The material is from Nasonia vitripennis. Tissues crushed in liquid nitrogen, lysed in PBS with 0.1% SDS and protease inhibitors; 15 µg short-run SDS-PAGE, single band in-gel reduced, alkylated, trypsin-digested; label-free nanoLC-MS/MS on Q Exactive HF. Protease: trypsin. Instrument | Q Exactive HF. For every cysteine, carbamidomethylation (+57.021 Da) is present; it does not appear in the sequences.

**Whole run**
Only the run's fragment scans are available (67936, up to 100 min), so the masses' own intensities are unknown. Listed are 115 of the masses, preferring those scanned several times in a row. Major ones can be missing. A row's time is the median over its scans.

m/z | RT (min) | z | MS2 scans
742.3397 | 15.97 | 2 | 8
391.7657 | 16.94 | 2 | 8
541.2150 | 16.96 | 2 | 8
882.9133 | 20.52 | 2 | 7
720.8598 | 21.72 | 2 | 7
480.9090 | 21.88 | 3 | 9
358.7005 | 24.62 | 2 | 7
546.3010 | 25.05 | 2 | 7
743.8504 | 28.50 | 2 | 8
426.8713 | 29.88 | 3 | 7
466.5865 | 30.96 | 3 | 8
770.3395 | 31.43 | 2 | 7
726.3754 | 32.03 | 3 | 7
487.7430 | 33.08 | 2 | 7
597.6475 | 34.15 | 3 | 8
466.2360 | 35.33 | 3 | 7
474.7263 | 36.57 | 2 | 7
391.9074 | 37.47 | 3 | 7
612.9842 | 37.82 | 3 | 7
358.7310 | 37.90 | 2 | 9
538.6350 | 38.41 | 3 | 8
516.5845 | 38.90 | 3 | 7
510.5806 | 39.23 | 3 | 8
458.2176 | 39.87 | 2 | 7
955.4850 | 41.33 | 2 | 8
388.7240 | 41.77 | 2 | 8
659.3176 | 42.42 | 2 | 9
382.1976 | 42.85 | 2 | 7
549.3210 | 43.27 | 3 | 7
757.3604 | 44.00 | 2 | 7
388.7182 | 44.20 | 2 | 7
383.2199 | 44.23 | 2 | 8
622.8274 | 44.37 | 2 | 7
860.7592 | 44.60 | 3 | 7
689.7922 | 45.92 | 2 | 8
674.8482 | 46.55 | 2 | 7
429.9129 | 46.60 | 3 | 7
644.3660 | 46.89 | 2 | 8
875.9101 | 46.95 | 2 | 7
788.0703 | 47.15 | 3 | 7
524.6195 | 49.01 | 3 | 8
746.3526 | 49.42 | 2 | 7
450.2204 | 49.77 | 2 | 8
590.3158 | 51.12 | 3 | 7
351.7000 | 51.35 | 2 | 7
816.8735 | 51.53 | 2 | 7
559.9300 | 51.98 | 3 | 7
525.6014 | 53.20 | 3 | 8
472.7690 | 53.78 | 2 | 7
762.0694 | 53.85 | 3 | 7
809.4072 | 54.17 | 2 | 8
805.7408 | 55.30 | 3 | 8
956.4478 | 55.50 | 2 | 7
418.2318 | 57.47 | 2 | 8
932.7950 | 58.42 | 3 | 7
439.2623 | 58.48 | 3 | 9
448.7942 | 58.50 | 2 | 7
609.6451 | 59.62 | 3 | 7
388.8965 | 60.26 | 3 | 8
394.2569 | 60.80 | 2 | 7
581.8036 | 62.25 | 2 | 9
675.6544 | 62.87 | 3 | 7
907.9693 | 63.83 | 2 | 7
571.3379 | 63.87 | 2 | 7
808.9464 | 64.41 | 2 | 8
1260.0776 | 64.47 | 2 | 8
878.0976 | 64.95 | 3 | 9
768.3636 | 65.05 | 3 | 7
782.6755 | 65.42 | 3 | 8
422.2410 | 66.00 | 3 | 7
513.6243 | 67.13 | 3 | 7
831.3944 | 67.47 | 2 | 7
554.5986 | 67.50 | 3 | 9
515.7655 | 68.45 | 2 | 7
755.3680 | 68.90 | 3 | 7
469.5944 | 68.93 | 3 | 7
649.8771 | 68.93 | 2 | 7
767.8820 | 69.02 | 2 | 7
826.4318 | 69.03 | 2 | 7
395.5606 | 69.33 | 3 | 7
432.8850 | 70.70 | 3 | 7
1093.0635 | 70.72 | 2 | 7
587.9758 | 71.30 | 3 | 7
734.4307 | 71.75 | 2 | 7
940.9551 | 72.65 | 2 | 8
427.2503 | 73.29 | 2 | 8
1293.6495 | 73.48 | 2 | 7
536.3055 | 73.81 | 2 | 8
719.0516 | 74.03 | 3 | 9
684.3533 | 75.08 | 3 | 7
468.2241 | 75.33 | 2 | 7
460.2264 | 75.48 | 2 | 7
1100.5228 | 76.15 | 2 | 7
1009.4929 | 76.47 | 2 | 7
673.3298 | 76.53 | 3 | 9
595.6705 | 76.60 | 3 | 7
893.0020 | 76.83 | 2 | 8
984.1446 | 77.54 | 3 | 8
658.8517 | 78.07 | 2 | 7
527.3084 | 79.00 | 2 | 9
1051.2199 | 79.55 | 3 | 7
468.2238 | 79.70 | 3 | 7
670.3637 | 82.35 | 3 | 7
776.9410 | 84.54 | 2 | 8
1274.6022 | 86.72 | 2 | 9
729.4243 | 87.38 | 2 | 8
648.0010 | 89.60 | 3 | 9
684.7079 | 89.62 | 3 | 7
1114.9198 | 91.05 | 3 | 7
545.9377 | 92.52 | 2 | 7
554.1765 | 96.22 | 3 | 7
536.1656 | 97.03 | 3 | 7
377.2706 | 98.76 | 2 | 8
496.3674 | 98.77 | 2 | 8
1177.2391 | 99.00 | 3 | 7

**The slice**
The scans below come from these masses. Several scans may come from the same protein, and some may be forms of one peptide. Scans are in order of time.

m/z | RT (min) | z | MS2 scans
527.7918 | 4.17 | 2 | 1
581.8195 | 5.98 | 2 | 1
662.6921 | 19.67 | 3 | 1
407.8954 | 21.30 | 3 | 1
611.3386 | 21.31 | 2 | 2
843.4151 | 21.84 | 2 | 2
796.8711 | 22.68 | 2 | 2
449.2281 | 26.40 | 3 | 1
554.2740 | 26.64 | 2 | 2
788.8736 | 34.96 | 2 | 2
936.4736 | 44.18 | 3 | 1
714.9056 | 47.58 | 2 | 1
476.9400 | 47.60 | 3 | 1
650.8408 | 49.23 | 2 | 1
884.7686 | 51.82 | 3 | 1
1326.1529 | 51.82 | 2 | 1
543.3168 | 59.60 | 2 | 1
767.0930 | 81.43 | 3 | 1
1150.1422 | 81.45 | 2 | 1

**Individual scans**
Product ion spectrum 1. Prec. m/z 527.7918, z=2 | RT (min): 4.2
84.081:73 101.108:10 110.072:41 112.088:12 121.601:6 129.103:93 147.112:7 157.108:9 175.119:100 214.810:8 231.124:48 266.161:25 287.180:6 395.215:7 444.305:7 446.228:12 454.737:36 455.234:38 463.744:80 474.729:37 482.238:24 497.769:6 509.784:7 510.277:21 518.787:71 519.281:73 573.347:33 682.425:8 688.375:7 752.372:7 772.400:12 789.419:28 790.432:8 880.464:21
ID: KHTDEIRR - 99%
Protein: Trichohyalin (100123358, A0A7M7IVG6)
Ions assigned:
| m/z | ion |
|---|---|
| 175.119 | y1 |
| 463.744 | y7(2+) |
| 84.081 | imm(K-NH3) |
| 519.281 | prec-NH3(2+) |
| 518.787 | prec-H2O(2+) |
| 110.072 | imm(H) |
| 455.234 | y7-NH3(2+) |
| 454.737 | y7-H2O(2+) |
| 573.347 | y4 |
| 789.419 | y6 |
| 266.161 | b2 |
| 482.238 | b4 |
| 880.464 | b7 |
| 772.400 | y6-NH3 |
| 112.088 | imm(R-NH3) |
| 101.108 | a1 |
| 157.108 | y1-H2O |
| 395.215 | y6(2+) |
| 688.375 | y5 |
| 444.305 | y3 |
| 287.180 | y4(2+) |

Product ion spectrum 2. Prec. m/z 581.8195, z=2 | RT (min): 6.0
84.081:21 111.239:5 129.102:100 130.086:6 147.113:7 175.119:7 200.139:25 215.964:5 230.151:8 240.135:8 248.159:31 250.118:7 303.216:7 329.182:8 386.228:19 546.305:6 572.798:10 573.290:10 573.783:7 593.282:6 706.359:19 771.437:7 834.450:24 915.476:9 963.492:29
ID: AKEKLESETK - 99%
Protein: Trichohyalin (100123358, A0A7M7IVG6)
Ions assigned:
| m/z | ion |
|---|---|
| 129.102 | y1-H2O |
| 248.159 | y2 |
| 963.492 | y8 |
| 200.139 | b2 |
| 834.450 | y7 |
| 84.081 | imm(K-NH3) |
| 706.359 | y6 |
| 915.476 | b8 |
| 329.182 | b3 |
| 230.151 | y2-H2O |
| 147.113 | y1 |
| 593.282 | y5 |
| 130.086 | y1-NH3 |
| 546.305 | y9(2+) |

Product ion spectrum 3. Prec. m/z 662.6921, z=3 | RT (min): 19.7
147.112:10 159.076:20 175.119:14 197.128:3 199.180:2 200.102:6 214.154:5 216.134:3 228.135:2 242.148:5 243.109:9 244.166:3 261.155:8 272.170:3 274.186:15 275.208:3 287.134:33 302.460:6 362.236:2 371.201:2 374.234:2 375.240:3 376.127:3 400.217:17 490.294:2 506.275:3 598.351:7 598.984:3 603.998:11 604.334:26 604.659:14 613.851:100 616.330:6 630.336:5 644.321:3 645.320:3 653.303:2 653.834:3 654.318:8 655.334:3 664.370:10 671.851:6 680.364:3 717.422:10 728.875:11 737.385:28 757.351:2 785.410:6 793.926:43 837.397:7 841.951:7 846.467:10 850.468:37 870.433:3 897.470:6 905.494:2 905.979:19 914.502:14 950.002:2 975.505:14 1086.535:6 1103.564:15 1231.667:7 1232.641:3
ID: SAQLINQKQEEINQSKK - 99%
Protein: Trichohyalin (100123358, A0A7M7IVG6)
Ions assigned:
| m/z | ion |
|---|---|
| 793.926 | y13(2+) |
| 850.468 | y14(2+) |
| 287.134 | b3 |
| 737.385 | y12(2+) |
| 604.334 | y5 |
| 159.076 | b2 |
| 905.979 | y15-NH3(2+) |
| 400.217 | b4 |
| 1103.564 | y9 |
| 914.502 | y15(2+) |
| 975.505 | y8 |
| 728.875 | y12-NH3(2+) |
| 717.422 | y6 |
| 846.467 | y7 |
| 147.112 | y1 |
| 243.109 | int. NQ |
| 841.951 | y14-NH3(2+) |
| 1231.667 | y10 |
| 671.851 | y11-NH3(2+) |
| 1086.535 | y9-NH3 |
| 200.102 | int. AQ |
| 785.410 | y13-NH3(2+) |
| 616.330 | y10(2+) |
| 214.154 | int. QL-CO |
| 242.148 | int. QL |
| 680.364 | y11(2+) |
| 216.134 | int. SK |
| 506.275 | b9(2+) |
| 275.208 | y2 |
| 905.494 | y15-H2O(2+) |
| 228.135 | int. IN |
| 490.294 | y4 |
| 362.236 | y3 |
| 371.201 | int. NQK |

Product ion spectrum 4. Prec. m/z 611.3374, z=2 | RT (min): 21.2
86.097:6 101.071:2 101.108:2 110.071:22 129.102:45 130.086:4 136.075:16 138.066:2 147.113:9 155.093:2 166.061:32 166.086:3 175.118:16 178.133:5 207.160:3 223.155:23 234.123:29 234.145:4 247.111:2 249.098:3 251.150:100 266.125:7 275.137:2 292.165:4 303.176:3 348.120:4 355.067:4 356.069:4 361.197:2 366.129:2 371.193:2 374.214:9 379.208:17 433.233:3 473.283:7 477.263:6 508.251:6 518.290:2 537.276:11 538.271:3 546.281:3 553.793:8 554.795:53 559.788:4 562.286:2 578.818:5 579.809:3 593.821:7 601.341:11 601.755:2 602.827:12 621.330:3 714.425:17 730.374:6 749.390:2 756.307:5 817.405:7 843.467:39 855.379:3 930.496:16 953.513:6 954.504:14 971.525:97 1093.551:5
ID: LHQELQVAQR - 99%
Protein: Trichohyalin (100123358, A0A7M7IVG6)
Ions assigned:
| m/z | ion |
|---|---|
| 251.150 | b2 |
| 971.525 | y8 |
| 554.795 | y9(2+) |
| 843.467 | y7 |
| 223.155 | a2 |
| 110.071 | imm(H) |
| 379.208 | b3 |
| 714.425 | y6 |
| 175.118 | y1 |
| 954.504 | y8-NH3 |
| 602.827 | prec-NH3(2+) |
| 601.341 | y5 |
| 374.214 | y3 |
| 473.283 | y4 |
| 266.125 | int. HQ |
| 508.251 | b4 |
| 477.263 | y8-H2O(2+) |
| 953.513 | y8-H2O |
| 86.097 | imm(L/I) |
| 303.176 | y2 |
| 546.281 | y9-NH3(2+) |
| 621.330 | b5 |
| 101.071 | imm(Q) |
| 749.390 | b6 |
| 361.197 | b3-H2O |
| 371.193 | int. QEL |

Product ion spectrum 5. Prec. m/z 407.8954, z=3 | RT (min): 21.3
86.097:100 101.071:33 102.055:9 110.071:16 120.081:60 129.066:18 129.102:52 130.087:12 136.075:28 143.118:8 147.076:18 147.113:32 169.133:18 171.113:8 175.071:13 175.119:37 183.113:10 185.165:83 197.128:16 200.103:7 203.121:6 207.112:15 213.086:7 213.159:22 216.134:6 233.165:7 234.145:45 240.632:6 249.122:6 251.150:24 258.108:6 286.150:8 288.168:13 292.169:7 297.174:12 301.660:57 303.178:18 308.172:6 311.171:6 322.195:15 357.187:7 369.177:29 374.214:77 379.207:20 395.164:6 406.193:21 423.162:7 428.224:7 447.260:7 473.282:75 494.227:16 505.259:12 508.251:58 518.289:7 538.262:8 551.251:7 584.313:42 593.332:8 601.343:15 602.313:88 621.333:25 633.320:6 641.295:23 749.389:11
The same neutral mass as scan 4, at another charge and at about the same time. Recurring here: that scan's b4, b5, b6, y1, y2, y3, y4 and y5.
ID: LHQELQVAQR - 99%
Protein: Trichohyalin (100123358, A0A7M7IVG6)
Ions assigned:
| m/z | ion |
|---|---|
| 86.097 | imm(L/I) |
| 374.214 | y3 |
| 473.282 | y4 |
| 508.251 | b4 |
| 584.313 | y5-NH3 |
| 175.119 | y1 |
| 101.071 | imm(Q) |
| 621.333 | b5 |
| 251.150 | b2 |
| 379.207 | b3 |
| 303.178 | y2 |
| 110.071 | imm(H) |
| 601.343 | y5 |
| 749.389 | b6 |
| 102.055 | imm(E) |
| 286.150 | y2-NH3 |
| 357.187 | y3-NH3 |
| 395.164 | int. HQE |
| 311.171 | b5(2+) |

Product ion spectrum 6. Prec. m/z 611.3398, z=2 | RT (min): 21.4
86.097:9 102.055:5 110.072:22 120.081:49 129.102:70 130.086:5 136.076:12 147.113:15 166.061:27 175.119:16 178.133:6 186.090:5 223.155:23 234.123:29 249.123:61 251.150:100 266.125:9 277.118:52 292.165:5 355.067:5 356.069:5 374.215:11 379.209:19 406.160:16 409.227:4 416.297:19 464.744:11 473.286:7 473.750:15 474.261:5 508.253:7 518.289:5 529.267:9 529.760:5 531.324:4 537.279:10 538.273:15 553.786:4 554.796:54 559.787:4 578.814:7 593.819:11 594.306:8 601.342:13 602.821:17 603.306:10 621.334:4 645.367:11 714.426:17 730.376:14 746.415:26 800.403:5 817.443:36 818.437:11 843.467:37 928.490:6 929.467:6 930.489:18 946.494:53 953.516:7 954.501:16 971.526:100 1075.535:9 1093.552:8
The same neutral mass as scan 5, in a different charge state and at about the same time. The peaks in common include that scan's b2, b3, b4, b5, y1, y3, y4 and y5.
ID: LHQELQVAQR - 99%
Protein: Trichohyalin (100123358, A0A7M7IVG6)
Ions assigned:
| m/z | ion |
|---|---|
| 251.150 | b2 |
| 971.526 | y8 |
| 554.796 | y9(2+) |
| 843.467 | y7 |
| 223.155 | a2 |
| 110.072 | imm(H) |
| 379.209 | b3 |
| 602.821 | prec-NH3(2+) |
| 714.426 | y6 |
| 175.119 | y1 |
| 954.501 | y8-NH3 |
| 601.342 | y5 |
| 374.215 | y3 |
| 86.097 | imm(L/I) |
| 953.516 | y8-H2O |
| 508.253 | b4 |
| 473.286 | y4 |
| 102.055 | imm(E) |
| 621.334 | b5 |
Probably mixed in: FEEATNDLRK, 2+, precursor 611.81. Ions: y1 147.113, b2 277.118, b3 406.160, y3 416.297, y4 531.324, y5 645.367, y6 746.415, y8 946.494, y9 1075.535

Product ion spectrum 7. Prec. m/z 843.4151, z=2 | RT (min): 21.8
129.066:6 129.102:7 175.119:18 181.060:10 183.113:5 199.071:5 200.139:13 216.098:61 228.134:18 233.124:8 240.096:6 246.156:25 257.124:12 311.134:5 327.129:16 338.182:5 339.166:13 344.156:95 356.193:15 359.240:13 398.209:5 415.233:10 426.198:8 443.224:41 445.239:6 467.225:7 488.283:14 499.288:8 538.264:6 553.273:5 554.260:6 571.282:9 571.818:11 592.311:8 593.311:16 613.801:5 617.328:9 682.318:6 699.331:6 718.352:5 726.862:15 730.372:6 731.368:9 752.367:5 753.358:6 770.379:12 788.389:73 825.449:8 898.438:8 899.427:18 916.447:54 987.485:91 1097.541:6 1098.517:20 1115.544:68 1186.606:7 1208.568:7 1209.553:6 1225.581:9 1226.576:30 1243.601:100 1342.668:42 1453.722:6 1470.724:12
ID: SQQVQQAQGNEEIAR - 99%
Protein: Trichohyalin (100123358, A0A7M7IVG6)
Ions assigned:
| m/z | ion |
|---|---|
| 1243.601 | y11 |
| 344.156 | b3 |
| 987.485 | y9 |
| 788.389 | y7 |
| 1115.544 | y10 |
| 216.098 | b2 |
| 916.447 | y8 |
| 1342.668 | y12 |
| 443.224 | b4 |
| 1226.576 | y11-NH3 |
| 246.156 | y2 |
| 1098.517 | y10-NH3 |
| 899.427 | y8-NH3 |
| 228.134 | int. QV |
| 175.119 | y1 |
| 327.129 | b3-NH3 |
| 356.193 | int. QQV |
| 726.862 | y13-H2O(2+) |
| 488.283 | y4 |
| 200.139 | int. QV-CO |
| 359.240 | y3 |
| 770.379 | b7 |
| 1470.724 | y13 |
| 257.124 | int. QQ |
| 571.282 | b5 |
| 617.328 | y5 |
| 731.368 | y6 |
| 1225.581 | y11-H2O |
| 898.438 | b8 |
| 426.198 | b4-NH3 |
| 554.260 | b5-NH3 |
| 682.318 | b6-NH3 |
| 753.358 | b7-NH3 |
| 1097.541 | y10-H2O |
| 752.367 | b7-H2O |
| 199.071 | b2-NH3 |
| 553.273 | b5-H2O |

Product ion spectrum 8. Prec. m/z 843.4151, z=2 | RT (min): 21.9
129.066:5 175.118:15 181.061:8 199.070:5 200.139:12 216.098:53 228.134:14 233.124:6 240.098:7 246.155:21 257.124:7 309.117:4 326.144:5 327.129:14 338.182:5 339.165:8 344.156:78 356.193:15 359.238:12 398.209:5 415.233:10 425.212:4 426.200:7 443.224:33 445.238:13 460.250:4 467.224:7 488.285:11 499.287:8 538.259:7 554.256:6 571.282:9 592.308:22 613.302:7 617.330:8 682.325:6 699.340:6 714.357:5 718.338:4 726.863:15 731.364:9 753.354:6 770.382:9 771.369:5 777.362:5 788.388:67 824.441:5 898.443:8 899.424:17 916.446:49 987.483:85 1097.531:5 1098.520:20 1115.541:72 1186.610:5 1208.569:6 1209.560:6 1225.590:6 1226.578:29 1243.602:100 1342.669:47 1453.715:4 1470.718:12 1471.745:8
The same precursor as scan 7 and at about the same time. Shared peaks include scan 7's y6, y7, y8, y9, y10, y11, y12 and y13.
ID: SQQVQQAQGNEEIAR - 99%
Protein: Trichohyalin (100123358, A0A7M7IVG6)
Ions assigned:
| m/z | ion |
|---|---|
| 1243.602 | y11 |
| 987.483 | y9 |
| 344.156 | b3 |
| 1115.541 | y10 |
| 788.388 | y7 |
| 216.098 | b2 |
| 916.446 | y8 |
| 1342.669 | y12 |
| 443.224 | b4 |
| 1226.578 | y11-NH3 |
| 246.155 | y2 |
| 1098.520 | y10-NH3 |
| 899.424 | y8-NH3 |
| 175.118 | y1 |
| 726.863 | y13-H2O(2+) |
| 356.193 | int. QQV |
| 228.134 | int. QV |
| 327.129 | b3-NH3 |
| 1470.718 | y13 |
| 359.238 | y3 |
| 200.139 | int. QV-CO |
| 488.285 | y4 |
| 571.282 | b5 |
| 770.382 | b7 |
| 731.364 | y6 |
| 898.443 | b8 |
| 617.330 | y5 |
| 257.124 | int. QQ |
| 613.302 | y11-H2O(2+) |
| 426.200 | b4-NH3 |
| 699.340 | b6 |
| 753.354 | b7-NH3 |
| 554.256 | b5-NH3 |
| 1225.590 | y11-H2O |
| 1097.531 | y10-H2O |
| 326.144 | b3-H2O |
| 199.070 | b2-NH3 |
| 771.369 | y7-NH3 |
| 425.212 | b4-H2O |

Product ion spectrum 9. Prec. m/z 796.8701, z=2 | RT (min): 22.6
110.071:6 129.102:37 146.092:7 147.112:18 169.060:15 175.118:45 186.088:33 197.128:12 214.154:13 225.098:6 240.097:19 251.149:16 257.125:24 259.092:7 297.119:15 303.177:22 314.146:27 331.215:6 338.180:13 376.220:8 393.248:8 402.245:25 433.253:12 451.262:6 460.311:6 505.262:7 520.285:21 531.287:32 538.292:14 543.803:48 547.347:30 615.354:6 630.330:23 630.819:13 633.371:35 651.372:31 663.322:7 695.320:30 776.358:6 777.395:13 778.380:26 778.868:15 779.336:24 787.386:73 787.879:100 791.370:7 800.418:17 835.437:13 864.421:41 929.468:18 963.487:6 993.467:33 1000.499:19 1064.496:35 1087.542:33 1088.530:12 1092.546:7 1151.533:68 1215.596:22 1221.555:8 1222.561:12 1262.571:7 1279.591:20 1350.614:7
ID: GQQQSAESM(+15.99)VEVQR - 99%
Protein: Trichohyalin (100123358, A0A7M7IVG6)
Ions assigned:
| m/z | ion |
|---|---|
| 1151.533 | y10 |
| 175.118 | y1 |
| 864.421 | y7 |
| 1064.496 | y9 |
| 186.088 | b2 |
| 1087.542 | y10-CH4SO |
| 993.467 | y8 |
| 531.287 | y4 |
| 695.320 | y12-H2O(2+) |
| 314.146 | b3 |
| 402.245 | y3 |
| 257.125 | int. QQ |
| 1215.596 | y11-CH4SO |
| 303.177 | y2 |
| 1279.591 | y11 |
| 1000.499 | y9-CH4SO |
| 929.468 | y8-CH4SO |
| 800.418 | y7-CH4SO |
| 169.060 | b2-NH3 |
| 297.119 | b3-NH3 |
| 777.395 | y6 |
| 1262.571 | y11-NH3 |
Probably mixed in: QLEEEQAMKETQK, 2+, precursor 796.39. Ions: y1 147.112, y3 376.220, y4 505.262, y7 835.437, y8 963.487, y11 1350.614

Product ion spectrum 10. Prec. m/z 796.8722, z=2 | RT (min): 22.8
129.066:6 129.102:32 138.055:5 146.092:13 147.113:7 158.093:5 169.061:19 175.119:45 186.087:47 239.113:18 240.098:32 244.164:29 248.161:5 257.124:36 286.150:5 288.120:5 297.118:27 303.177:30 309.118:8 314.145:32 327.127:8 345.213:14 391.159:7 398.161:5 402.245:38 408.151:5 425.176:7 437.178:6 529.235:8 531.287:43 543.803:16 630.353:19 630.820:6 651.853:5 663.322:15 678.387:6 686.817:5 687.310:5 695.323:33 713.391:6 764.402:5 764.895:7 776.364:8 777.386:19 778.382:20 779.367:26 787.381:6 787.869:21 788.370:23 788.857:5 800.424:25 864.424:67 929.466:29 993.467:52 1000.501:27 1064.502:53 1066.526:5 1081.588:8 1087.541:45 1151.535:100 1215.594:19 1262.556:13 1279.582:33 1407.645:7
The same precursor as scan 9 and at about the same time. The peaks in common include that scan's y3, y4, y6, y7, y8, y9, y10 and y11.
ID: GQQQSAESM(+15.99)VEVQR - 99%
Protein: Trichohyalin (100123358, A0A7M7IVG6)
Ions assigned:
| m/z | ion |
|---|---|
| 1151.535 | y10 |
| 864.424 | y7 |
| 1064.502 | y9 |
| 993.467 | y8 |
| 186.087 | b2 |
| 1087.541 | y10-CH4SO |
| 175.119 | y1 |
| 531.287 | y4 |
| 402.245 | y3 |
| 257.124 | int. QQ |
| 1279.582 | y11 |
| 695.323 | y12-H2O(2+) |
| 314.145 | b3 |
| 303.177 | y2 |
| 929.466 | y8-CH4SO |
| 297.118 | b3-NH3 |
| 1000.501 | y9-CH4SO |
| 800.424 | y7-CH4SO |
| 788.370 | prec-H2O(2+) M+1 |
| 787.869 | prec-H2O(2+) |
| 1215.594 | y11-CH4SO |
| 169.061 | b2-NH3 |
| 630.353 | y5 |
| 777.386 | y6 |
| 1262.556 | y11-NH3 |
| 529.235 | b5 |
| 425.176 | b4-NH3 |
| 1407.645 | y12 |
| 713.391 | y6-CH4SO |
| 158.093 | a2 |
| 286.150 | a3 |
| 288.120 | int. SAE |

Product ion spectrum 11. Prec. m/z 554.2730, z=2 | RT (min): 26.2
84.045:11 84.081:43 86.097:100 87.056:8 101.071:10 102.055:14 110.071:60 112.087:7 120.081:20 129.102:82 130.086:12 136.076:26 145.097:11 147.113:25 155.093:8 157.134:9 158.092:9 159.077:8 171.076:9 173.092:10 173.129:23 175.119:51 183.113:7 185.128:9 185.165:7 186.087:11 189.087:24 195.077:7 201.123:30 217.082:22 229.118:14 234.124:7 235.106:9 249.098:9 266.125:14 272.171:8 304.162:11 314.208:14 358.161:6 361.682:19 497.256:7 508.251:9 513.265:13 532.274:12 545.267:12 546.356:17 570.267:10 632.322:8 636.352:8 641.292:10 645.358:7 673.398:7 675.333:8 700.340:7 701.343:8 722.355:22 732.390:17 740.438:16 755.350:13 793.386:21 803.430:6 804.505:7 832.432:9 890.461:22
ID: SESASIEVER with an M+1 precursor - 99%
Protein: Trichohyalin (100123358, A0A7M7IVG6)
Ions assigned:
| m/z | ion |
|---|---|
| 86.097 | imm(L/I) |
| 175.119 | y1 |
| 189.087 | a2 |
| 890.461 | y8 |
| 217.082 | b2 |
| 732.390 | y6 |
| 102.055 | imm(E) |
| 532.274 | y4 |
| 84.045 | imm(E-H2O) |
| 304.162 | y2 |
| 158.092 | y1-NH3 |
| 645.358 | y5 |
| 112.087 | imm(R-NH3) |
| 358.161 | int. EVE |
| 803.430 | y7 |

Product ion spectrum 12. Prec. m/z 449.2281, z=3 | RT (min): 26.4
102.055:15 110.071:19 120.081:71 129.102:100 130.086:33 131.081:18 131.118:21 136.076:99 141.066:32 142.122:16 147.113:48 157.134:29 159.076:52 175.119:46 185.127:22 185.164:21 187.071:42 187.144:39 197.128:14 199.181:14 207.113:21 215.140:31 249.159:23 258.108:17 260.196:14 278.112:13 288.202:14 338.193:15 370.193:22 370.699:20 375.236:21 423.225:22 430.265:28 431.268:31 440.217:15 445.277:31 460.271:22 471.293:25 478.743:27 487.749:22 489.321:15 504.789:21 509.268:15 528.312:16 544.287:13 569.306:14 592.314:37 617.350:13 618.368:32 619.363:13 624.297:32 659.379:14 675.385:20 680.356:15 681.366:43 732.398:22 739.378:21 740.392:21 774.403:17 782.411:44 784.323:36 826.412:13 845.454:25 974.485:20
ID: ADALEADNEKLR with an M+1 precursor - 99%
Protein: Trichohyalin (100123358, A0A7M7IVG6)
Ions assigned:
| m/z | ion |
|---|---|
| 159.076 | a2 |
| 175.119 | y1 |
| 187.071 | b2 |
| 478.743 | y8-H2O(2+) |
| 845.454 | y7 |
| 487.749 | y8(2+) |
| 423.225 | y7(2+) |
| 974.485 | y8 |
| 258.108 | b3 |
| 774.403 | y6 |
| 528.312 | y4-NH3 |
| 102.055 | imm(E) |
| 288.202 | y2 |
| 659.379 | y5 |
| 544.287 | y9(2+) |

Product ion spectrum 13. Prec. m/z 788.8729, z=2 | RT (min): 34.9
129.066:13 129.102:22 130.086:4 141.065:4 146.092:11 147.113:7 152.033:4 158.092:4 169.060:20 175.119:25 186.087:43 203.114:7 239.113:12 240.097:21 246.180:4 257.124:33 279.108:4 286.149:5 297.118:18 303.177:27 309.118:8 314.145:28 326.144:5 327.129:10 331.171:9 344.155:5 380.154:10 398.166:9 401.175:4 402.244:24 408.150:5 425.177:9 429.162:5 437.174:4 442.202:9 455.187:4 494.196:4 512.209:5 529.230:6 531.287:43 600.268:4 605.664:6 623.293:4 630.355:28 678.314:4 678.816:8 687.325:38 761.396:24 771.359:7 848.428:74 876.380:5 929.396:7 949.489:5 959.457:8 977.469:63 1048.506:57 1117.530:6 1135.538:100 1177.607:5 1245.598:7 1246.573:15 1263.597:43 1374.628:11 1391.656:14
Against scan 9, this peptide measures about 15.99 Da lighter. The peaks in common include that scan's b2, b3, y1, y2, y3 and y4. Moved by the same mass: scan 9's y6 to 761.396, y7 to 848.428, y8 to 977.469, y9 to 1048.506, y10 to 1135.538.
ID: GQQQSAESMVEVQR - 99%
Protein: Trichohyalin (100123358, A0A7M7IVG6)
Ions assigned:
| m/z | ion |
|---|---|
| 1135.538 | y10 |
| 848.428 | y7 |
| 977.469 | y8 |
| 1048.506 | y9 |
| 531.287 | y4 |
| 1263.597 | y11 |
| 186.087 | b2 |
| 687.325 | y12-H2O(2+) |
| 257.124 | int. QQ |
| 630.355 | y5 |
| 314.145 | b3 |
| 303.177 | y2 |
| 175.119 | y1 |
| 761.396 | y6 |
| 402.244 | y3 |
| 169.060 | b2-NH3 |
| 297.118 | b3-NH3 |
| 1246.573 | y11-NH3 |
| 1391.656 | y12 |
| 1374.628 | y12-NH3 |
| 425.177 | b4-NH3 |
| 442.202 | b4 |
| 959.457 | y8-H2O |
| 1117.530 | y10-H2O |
| 529.230 | b5 |
| 512.209 | b5-NH3 |
| 286.149 | a3 |
| 326.144 | int. QQS-H2O |
| 344.155 | int. QQS |
| 623.293 | y11-H2O(2+) |
| 600.268 | b6 |
| 158.092 | a2 |

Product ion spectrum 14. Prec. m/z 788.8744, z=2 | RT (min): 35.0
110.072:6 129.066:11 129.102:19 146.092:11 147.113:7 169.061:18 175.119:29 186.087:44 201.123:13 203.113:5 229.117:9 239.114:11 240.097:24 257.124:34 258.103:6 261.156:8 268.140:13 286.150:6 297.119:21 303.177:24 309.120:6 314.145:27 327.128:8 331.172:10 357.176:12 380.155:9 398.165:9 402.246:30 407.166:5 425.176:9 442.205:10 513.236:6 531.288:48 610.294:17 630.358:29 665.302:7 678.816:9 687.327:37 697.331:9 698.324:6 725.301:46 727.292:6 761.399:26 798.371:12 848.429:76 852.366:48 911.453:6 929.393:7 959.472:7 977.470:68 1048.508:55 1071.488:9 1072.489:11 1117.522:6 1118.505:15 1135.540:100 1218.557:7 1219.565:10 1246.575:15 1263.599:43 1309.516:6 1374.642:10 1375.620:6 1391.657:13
The same precursor as scan 13 and at about the same time. The peaks in common include that scan's y5, y6, y7, y8, y9, y10, y11 and y12.
ID: GQQQSAESMVEVQR - 99%
Protein: Trichohyalin (100123358, A0A7M7IVG6)
Ions assigned:
| m/z | ion |
|---|---|
| 1135.540 | y10 |
| 848.429 | y7 |
| 977.470 | y8 |
| 1048.508 | y9 |
| 531.288 | y4 |
| 186.087 | b2 |
| 1263.599 | y11 |
| 687.327 | y12-H2O(2+) |
| 257.124 | int. QQ |
| 402.246 | y3 |
| 175.119 | y1 |
| 630.358 | y5 |
| 314.145 | b3 |
| 761.399 | y6 |
| 303.177 | y2 |
| 297.119 | b3-NH3 |
| 169.061 | b2-NH3 |
| 1118.505 | y10-NH3 |
| 1246.575 | y11-NH3 |
| 1391.657 | y12 |
| 442.205 | b4 |
| 1374.642 | y12-NH3 |
| 425.176 | b4-NH3 |
| 286.150 | a3 |
| 1117.522 | y10-H2O |
Probably mixed in: VEQFCLTSPHDNK, 2+, precursor 787.87. Ions: y1 147.113, b2 229.117, y2 261.156, b3 357.176, y5 610.294, y7 798.371, y8 911.453, y9 1071.488, y10 1218.557

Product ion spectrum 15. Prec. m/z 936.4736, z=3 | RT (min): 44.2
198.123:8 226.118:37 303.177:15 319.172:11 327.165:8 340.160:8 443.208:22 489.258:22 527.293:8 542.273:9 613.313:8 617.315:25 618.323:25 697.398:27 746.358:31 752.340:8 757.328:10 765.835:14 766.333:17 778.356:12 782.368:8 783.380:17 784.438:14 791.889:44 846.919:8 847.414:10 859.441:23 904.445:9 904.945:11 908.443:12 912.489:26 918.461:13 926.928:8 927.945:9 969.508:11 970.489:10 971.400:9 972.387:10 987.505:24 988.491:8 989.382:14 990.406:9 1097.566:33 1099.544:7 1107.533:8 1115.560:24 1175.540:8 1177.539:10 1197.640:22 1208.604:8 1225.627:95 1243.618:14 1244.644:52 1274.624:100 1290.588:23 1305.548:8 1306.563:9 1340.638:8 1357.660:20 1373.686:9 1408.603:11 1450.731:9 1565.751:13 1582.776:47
ID: RLQEGLSQGQQPQNQQQLEQWQR - 99%
Protein: Trichohyalin (100123358, A0A7M7IVG6)
Ions assigned:
| m/z | ion |
|---|---|
| 1225.627 | b11 |
| 1582.776 | y12 |
| 791.889 | y12(2+) |
| 1097.566 | b10 |
| 746.358 | y5 |
| 697.398 | b6 |
| 912.489 | b8 |
| 617.315 | y4 |
| 1115.560 | y8 |
| 987.505 | y7 |
| 859.441 | y6 |
| 1197.640 | a11 |
| 489.258 | y3 |
| 1357.660 | y10 |
| 783.380 | y12-NH3(2+) |
| 303.177 | y2 |
| 784.438 | b7 |
| 1243.618 | y9 |
| 1565.751 | y12-NH3 |
| 969.508 | b9 |
| 847.414 | b15(2+) M+1 |
| 1450.731 | b13 |
| 613.313 | b11(2+) |
| 527.293 | b4 |
| 846.919 | b15(2+) |
| 1208.604 | b11-NH3 |
| 1340.638 | y10-NH3 |
| 340.160 | int. PQN |
Probably mixed in: PQTQGSCETPGCKVPASLQCPTCLK, 3+, precursor 935.43. Ions: b2 226.118, b3 327.165, y5 618.323, y6 778.356, y11 1274.624, y12 1373.686

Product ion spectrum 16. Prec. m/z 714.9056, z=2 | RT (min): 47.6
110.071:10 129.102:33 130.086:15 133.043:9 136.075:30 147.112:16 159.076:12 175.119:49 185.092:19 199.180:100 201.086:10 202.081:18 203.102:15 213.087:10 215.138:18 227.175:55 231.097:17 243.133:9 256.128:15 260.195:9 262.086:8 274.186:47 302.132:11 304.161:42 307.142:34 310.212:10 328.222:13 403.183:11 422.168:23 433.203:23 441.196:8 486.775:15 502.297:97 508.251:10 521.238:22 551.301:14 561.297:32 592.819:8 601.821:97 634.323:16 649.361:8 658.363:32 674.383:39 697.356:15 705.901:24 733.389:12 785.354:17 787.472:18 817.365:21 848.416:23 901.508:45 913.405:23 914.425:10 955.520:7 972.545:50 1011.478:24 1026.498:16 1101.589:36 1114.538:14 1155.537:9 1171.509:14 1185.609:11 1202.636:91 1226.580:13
ID: LLTEANLLKEER - 99%
Protein: Trichohyalin (100123358, A0A7M7IVG6)
Ions assigned:
| m/z | ion |
|---|---|
| 199.180 | a2 |
| 601.821 | y10(2+) |
| 1202.636 | y10 |
| 227.175 | b2 |
| 972.545 | y8 |
| 175.119 | y1 |
| 901.508 | y7 |
| 304.161 | y2 |
| 674.383 | y5 |
| 1101.589 | y9 |
| 561.297 | y4 |
| 658.363 | y11(2+) |
| 705.901 | prec-H2O(2+) |
| 433.203 | y3 |
| 787.472 | y6 |
| 215.138 | int. LT |
| 231.097 | int. TE |
| 486.775 | y8(2+) |
| 551.301 | y9(2+) |
| 328.222 | b3 |
| 302.132 | int. TEA |
| 1185.609 | y10-NH3 |
| 201.086 | int. EA |
| 213.087 | int. TE-H2O |
| 310.212 | b3-H2O |
| 592.819 | y10-H2O(2+) |
| 649.361 | y11-H2O(2+) |
| 955.520 | y8-NH3 |
Probably mixed in: TTAEIQNYGFER, 2+, precursor 714.84. Ions: b2 203.102, b4 403.183, y4 508.251, y6 785.354, y8 1026.498, y9 1155.537, y10 1226.580

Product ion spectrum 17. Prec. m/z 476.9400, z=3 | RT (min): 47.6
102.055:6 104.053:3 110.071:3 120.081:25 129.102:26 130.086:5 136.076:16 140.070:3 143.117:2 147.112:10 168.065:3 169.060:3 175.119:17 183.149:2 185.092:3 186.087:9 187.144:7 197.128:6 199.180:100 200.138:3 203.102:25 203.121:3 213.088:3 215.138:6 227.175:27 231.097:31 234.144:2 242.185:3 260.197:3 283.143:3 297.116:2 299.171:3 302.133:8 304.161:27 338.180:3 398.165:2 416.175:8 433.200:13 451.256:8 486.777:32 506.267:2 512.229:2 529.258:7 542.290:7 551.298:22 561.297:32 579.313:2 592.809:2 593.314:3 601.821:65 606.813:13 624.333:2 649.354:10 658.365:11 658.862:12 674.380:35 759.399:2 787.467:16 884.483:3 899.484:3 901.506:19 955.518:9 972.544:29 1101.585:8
Same neutral mass as scan 16, in a different charge state and at about the same time. The peaks in common include that scan's y6, y7, y8, y8(2+), y9, y9(2+), y10(2+) and y11(2+).
ID: LLTEANLLKEER - 99%
Protein: Trichohyalin (100123358, A0A7M7IVG6)
Ions assigned:
| m/z | ion |
|---|---|
| 199.180 | a2 |
| 601.821 | y10(2+) |
| 674.380 | y5 |
| 486.777 | y8(2+) |
| 561.297 | y4 |
| 231.097 | int. TE |
| 972.544 | y8 |
| 304.161 | y2 |
| 227.175 | b2 |
| 203.102 | int. TE-CO |
| 551.298 | y9(2+) |
| 901.506 | y7 |
| 175.119 | y1 |
| 787.467 | y6 |
| 433.200 | y3 |
| 658.862 | y11(2+) M+1 |
| 658.365 | y11(2+) |
| 649.354 | y11-H2O(2+) |
| 955.518 | y8-NH3 |
| 186.087 | int. AN |
| 451.256 | y7(2+) |
| 416.175 | y3-NH3 |
| 1101.585 | y9 |
| 302.133 | int. TEA |
| 542.290 | y9-H2O(2+) |
| 187.144 | int. LT-CO |
| 215.138 | int. LT |
| 197.128 | int. LT-H2O |
| 102.055 | imm(E) |
| 593.314 | y10-NH3(2+) |
| 884.483 | y7-NH3 |
| 299.171 | int. ANL |
| 242.185 | int. LK |
| 213.088 | int. TE-H2O |
| 592.809 | y10-H2O(2+) |
| 624.333 | b6-H2O |

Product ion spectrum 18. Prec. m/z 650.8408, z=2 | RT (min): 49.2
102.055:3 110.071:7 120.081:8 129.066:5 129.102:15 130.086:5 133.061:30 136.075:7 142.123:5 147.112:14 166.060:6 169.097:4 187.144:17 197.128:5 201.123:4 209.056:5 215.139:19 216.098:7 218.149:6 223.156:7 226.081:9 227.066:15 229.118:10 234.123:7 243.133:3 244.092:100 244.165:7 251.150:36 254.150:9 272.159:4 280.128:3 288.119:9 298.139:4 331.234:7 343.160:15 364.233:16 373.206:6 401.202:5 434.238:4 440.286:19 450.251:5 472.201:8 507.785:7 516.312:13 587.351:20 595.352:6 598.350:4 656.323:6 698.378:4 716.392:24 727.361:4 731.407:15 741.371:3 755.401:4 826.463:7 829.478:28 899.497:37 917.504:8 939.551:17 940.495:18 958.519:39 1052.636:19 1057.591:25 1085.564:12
ID: DQVELEAGQLAK - 99%
Protein: Trichohyalin (100123358, A0A7M7IVG6)
Ions assigned:
| m/z | ion |
|---|---|
| 244.092 | b2 |
| 958.519 | y9 |
| 829.478 | y8 |
| 1057.591 | y10 |
| 716.392 | y7 |
| 587.351 | y6 |
| 215.139 | int. EL-CO |
| 227.066 | b2-NH3 |
| 129.102 | y1-H2O |
| 343.160 | b3 |
| 147.112 | y1 |
| 516.312 | y5 |
| 229.118 | int. VE |
| 226.081 | b2-H2O |
| 472.201 | b4 |
| 216.098 | a2 |
| 331.234 | y3 |
| 218.149 | y2 |
| 129.066 | int. AG |
| 130.086 | y1-NH3 |
| 201.123 | y2-NH3 |
| 698.378 | y7-H2O |
| 102.055 | imm(E) |
| 243.133 | int. EL |

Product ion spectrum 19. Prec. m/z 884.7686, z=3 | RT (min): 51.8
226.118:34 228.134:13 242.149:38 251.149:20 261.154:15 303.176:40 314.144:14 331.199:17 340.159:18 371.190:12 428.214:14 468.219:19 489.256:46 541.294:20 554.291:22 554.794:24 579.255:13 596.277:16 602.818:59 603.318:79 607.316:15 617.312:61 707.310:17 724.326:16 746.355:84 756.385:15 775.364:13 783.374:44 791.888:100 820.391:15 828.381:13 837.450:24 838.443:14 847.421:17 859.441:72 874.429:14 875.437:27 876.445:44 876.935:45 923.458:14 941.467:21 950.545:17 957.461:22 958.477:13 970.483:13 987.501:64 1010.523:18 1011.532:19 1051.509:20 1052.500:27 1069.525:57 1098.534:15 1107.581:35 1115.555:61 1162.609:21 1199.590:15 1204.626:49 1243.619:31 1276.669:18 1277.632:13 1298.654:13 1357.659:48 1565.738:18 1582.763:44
ID: LQEGLSQGQQPQNQQQLEQWQR with an M+1 precursor - 99%
Protein: Trichohyalin (100123358, A0A7M7IVG6)
Ions assigned:
| m/z | ion |
|---|---|
| 791.888 | y12(2+) |
| 746.355 | y5 |
| 859.441 | y6 |
| 987.501 | y7 |
| 1115.555 | y8 |
| 617.312 | y4 |
| 1069.525 | b10 |
| 1357.659 | y10 |
| 489.256 | y3 |
| 783.374 | y12-NH3(2+) |
| 1582.763 | y12 |
| 303.176 | y2 |
| 242.149 | b2 |
| 226.118 | int. QP |
| 1243.619 | y9 |
| 1052.500 | b10-NH3 |
| 941.467 | b9 |
| 1051.509 | b10-H2O |
| 541.294 | b5 |
| 468.219 | int. QPQN |
| 340.159 | int. PQN |
| 1565.738 | y12-NH3 |
| 596.277 | int. PQNQQ |
| 756.385 | b7 |
| 1098.534 | y8-NH3 |
| 428.214 | b4 |
| 314.144 | int. QGQ |
| 923.458 | b9-H2O |
| 970.483 | y7-NH3 |
| 371.190 | b3 |

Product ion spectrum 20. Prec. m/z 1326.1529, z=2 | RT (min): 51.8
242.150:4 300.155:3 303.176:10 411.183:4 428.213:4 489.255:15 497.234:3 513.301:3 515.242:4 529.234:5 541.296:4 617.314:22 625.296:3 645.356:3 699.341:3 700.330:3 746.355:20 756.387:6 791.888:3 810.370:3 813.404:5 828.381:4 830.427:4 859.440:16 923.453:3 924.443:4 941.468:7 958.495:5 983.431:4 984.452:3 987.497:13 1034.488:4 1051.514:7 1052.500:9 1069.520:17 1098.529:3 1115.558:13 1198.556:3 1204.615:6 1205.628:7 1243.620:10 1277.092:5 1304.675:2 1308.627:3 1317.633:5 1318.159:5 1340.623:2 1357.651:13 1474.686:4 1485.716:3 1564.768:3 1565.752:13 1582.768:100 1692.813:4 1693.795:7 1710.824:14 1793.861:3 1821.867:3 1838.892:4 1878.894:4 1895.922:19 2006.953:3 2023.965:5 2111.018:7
Against scan 15, this peptide measures about 156.11 Da lighter. Recurring here: that scan's y5, y6, y7, y8, y9, y10, y12 and y12(2+). Shifted by that mass: scan 15's b6 to 541.296 (b5 here), b8 to 756.387 (b7 here), b9 to 813.404 (b8 here), b10 to 941.468 (b9 here), b11 to 1069.520 (b10 here).
ID: LQEGLSQGQQPQNQQQLEQWQR - 99%
Protein: Trichohyalin (100123358, A0A7M7IVG6)
Ions assigned:
| m/z | ion |
|---|---|
| 1582.768 | y12 |
| 617.314 | y4 |
| 746.355 | y5 |
| 1895.922 | y15 |
| 1069.520 | b10 |
| 859.440 | y6 |
| 489.255 | y3 |
| 1710.824 | y13 |
| 987.497 | y7 |
| 1565.752 | y12-NH3 |
| 1357.651 | y10 |
| 1115.558 | y8 |
| 303.176 | y2 |
| 1243.620 | y9 |
| 1052.500 | b10-NH3 |
| 1051.514 | b10-H2O |
| 1693.795 | y13-NH3 |
| 941.468 | b9 |
| 756.387 | b7 |
| 1317.633 | prec-NH3(2+) |
| 813.404 | b8 |
| 2023.965 | y16 |
| 924.443 | b9-NH3 |
| 428.213 | b4 |
| 411.183 | b4-NH3 |
| 541.296 | b5 |
| 1878.894 | y15-NH3 |
| 242.150 | b2 |
| 1838.892 | y14 |
| 1692.813 | y13-H2O |
| 513.301 | a5 |
| 923.453 | b9-H2O |
| 1564.768 | y12-H2O |
| 791.888 | y12(2+) |
| 300.155 | int. EGL |
| 1098.529 | y8-NH3 |
| 1485.716 | y11 |
| 2006.953 | y16-NH3 |
| 1821.867 | y14-NH3 |
| 1340.623 | y10-NH3 |

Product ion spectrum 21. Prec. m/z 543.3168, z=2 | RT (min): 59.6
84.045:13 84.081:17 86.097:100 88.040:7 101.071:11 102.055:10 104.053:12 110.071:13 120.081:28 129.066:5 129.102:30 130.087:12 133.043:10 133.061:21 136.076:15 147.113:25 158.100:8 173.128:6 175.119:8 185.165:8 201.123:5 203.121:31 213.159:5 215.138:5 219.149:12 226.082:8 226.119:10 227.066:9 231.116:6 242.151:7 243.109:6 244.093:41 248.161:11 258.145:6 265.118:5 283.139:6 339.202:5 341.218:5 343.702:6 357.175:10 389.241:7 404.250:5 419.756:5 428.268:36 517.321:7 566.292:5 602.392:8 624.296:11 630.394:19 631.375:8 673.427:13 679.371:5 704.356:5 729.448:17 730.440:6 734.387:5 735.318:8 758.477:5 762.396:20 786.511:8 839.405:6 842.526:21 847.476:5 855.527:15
ID: DQLVIQLEK - 90%
Protein: Trichohyalin (100123358, A0A7M7IVG6)
Ions assigned:
| m/z | ion |
|---|---|
| 86.097 | imm(L/I) |
| 244.093 | b2 |
| 129.102 | y1-H2O |
| 147.113 | y1 |
| 842.526 | y7 |
| 630.394 | y5 |
| 84.081 | imm(K-NH3) |
| 729.448 | y6 |
| 84.045 | imm(E-H2O) |
| 130.087 | y1-NH3 |
| 101.071 | imm(Q) |
| 102.055 | imm(E) |
| 357.175 | b3 |
| 227.066 | b2-NH3 |
| 226.082 | b2-H2O |
| 389.241 | y3 |
| 88.040 | a1 |
| 258.145 | y2-H2O |
| 679.371 | b6-H2O |
| 341.218 | int. QLV |

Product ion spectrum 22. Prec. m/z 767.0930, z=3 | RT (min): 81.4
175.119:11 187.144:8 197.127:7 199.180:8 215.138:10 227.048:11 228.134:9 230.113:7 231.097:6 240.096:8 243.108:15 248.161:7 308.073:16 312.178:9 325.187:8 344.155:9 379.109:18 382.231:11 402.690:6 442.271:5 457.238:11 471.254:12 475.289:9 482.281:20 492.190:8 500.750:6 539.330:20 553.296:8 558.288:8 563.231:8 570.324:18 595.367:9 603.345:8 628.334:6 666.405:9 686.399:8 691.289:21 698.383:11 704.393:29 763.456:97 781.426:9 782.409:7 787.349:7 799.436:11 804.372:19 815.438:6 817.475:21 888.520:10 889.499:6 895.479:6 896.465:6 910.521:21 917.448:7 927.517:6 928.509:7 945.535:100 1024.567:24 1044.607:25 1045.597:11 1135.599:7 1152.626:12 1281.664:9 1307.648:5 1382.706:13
ID: LTQQVQTLTNQVGALTQNLTK - 99%
Protein: Trichohyalin (100123358, A0A7M7IVG6)
Ions assigned:
| m/z | ion |
|---|---|
| 945.535 | y9 |
| 704.393 | y6 |
| 1044.607 | y10 |
| 817.475 | y7 |
| 570.324 | b5 |
| 471.254 | b4 |
| 799.436 | b7 |
| 457.238 | int. TQQV |
| 698.383 | b6 |
| 215.138 | b2 |
| 888.520 | y8 |
| 475.289 | y4 |
| 781.426 | b7-H2O |
| 344.155 | int. TNQ |
| 228.134 | int. VGA |
| 325.187 | b3-H2O |
| 187.144 | a2 |
| 603.345 | y5 |
| 553.296 | b5-NH3 |
| 197.127 | b2-H2O |
| 248.161 | y2 |
| 782.409 | b7-NH3 |
| 928.509 | y9-NH3 |
| 895.479 | b8-NH3 |
| 927.517 | y9-H2O |
Probably mixed in: CM(+15.99)ALAQLLTEQNFPAIGIHR, 3+, precursor 767.06. Ions: y1 175.119, b2 308.073, y2 312.178, b3 379.109, y4 482.281, b5 563.231, y5 595.367, y6 666.405, b6 691.289, y7 763.456, b7 804.372, y8 910.521, y9 1024.567, y10 1152.626, y11 1281.664

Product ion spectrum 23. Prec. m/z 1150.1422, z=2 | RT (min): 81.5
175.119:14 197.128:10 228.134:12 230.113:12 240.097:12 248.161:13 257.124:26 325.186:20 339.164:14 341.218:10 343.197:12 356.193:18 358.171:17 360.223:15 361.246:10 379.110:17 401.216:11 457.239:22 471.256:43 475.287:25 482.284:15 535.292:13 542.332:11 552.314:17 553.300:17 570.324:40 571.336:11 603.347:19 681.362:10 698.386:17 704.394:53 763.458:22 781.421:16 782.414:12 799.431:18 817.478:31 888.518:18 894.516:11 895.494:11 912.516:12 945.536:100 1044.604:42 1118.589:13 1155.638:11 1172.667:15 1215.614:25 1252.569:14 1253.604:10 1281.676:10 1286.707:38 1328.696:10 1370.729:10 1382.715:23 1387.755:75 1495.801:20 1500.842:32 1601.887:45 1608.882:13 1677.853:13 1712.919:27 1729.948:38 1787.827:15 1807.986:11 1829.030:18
Same neutral mass as scan 22, in a different charge state and at about the same time. The peaks in common include that scan's y2, y4, y5, y6, y7, y8, y9 and y10.
ID: LTQQVQTLTNQVGALTQNLTK - 90%
Protein: Trichohyalin (100123358, A0A7M7IVG6)
Ions assigned:
| m/z | ion |
|---|---|
| 945.536 | y9 |
| 1387.755 | y13 |
| 704.394 | y6 |
| 1601.887 | y15 |
| 471.256 | b4 |
| 1044.604 | y10 |
| 570.324 | b5 |
| 1729.948 | y16 |
| 1286.707 | y12 |
| 1500.842 | y14 |
| 817.478 | y7 |
| 1712.919 | y16-NH3 |
| 257.124 | int. QQ |
| 475.287 | y4 |
| 457.239 | int. TQQV |
| 325.186 | b3-H2O |
| 603.347 | y5 |
| 356.193 | int. QQV |
| 799.431 | b7 |
| 888.518 | y8 |
| 1829.030 | y17 |
| 553.300 | b5-NH3 |
| 358.171 | int. TQQ |
| 552.314 | b5-H2O |
| 698.386 | b6 |
| 781.421 | b7-H2O |
| 1172.667 | y11 |
| 248.161 | y2 |
| 912.516 | b8 |
| 230.113 | int. TQ |
| 343.197 | b3 |
| 228.134 | int. QV |
| 1155.638 | y11-NH3 |
| 895.494 | b8-NH3 |
| 542.332 | a5 |
| 341.218 | int. VGAL |
| 1370.729 | y13-NH3 |
| 361.246 | y3 |
| 197.128 | b2-H2O |
| 681.362 | b6-NH3 |

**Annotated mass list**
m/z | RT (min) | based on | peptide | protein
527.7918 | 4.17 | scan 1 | KHTDEIRR | Trichohyalin (A0A7M7IVG6)
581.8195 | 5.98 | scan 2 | AKEKLESETK | Trichohyalin (A0A7M7IVG6)
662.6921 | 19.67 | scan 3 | SAQLINQKQEEINQSKK | Trichohyalin (A0A7M7IVG6)
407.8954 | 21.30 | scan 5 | LHQELQVAQR | Trichohyalin (A0A7M7IVG6)
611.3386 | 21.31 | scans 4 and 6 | LHQELQVAQR | Trichohyalin (A0A7M7IVG6)
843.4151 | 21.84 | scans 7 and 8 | SQQVQQAQGNEEIAR | Trichohyalin (A0A7M7IVG6)
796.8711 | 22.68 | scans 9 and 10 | GQQQSAESM(+15.99)VEVQR | Trichohyalin (A0A7M7IVG6)
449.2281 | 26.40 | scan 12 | ADALEADNEKLR with an M+1 precursor | Trichohyalin (A0A7M7IVG6)
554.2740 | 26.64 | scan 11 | SESASIEVER with an M+1 precursor | Trichohyalin (A0A7M7IVG6)
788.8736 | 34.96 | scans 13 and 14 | GQQQSAESMVEVQR | Trichohyalin (A0A7M7IVG6)
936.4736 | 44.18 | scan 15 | RLQEGLSQGQQPQNQQQLEQWQR | Trichohyalin (A0A7M7IVG6)
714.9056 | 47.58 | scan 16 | LLTEANLLKEER | Trichohyalin (A0A7M7IVG6)
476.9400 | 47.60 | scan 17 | LLTEANLLKEER | Trichohyalin (A0A7M7IVG6)
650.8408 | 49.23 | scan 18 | DQVELEAGQLAK | Trichohyalin (A0A7M7IVG6)
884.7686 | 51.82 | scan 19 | LQEGLSQGQQPQNQQQLEQWQR with an M+1 precursor | Trichohyalin (A0A7M7IVG6)
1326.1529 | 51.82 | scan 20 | LQEGLSQGQQPQNQQQLEQWQR | Trichohyalin (A0A7M7IVG6)
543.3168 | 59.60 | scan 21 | DQLVIQLEK | Trichohyalin (A0A7M7IVG6)
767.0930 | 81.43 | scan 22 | LTQQVQTLTNQVGALTQNLTK | Trichohyalin (A0A7M7IVG6)
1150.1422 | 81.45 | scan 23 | LTQQVQTLTNQVGALTQNLTK | Trichohyalin (A0A7M7IVG6)

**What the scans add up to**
- Scans 1, 2, 3, 4, 5, 6, 7, 8, 9, 10, 11, 12, 13, 14, 15, 16, 17, 18, 19, 20, 21, 22 and 23: 14 peptides of Trichohyalin (100123358, A0A7M7IVG6). These scans cover residues 1407-1418, 1436-1445, 1458-1469, 1474-1490, 1495-1506, 1516-1540, 1562-1571, 1578-1586, 1607-1614, 1623-1657 and 1668-1690 of its 1961 residues.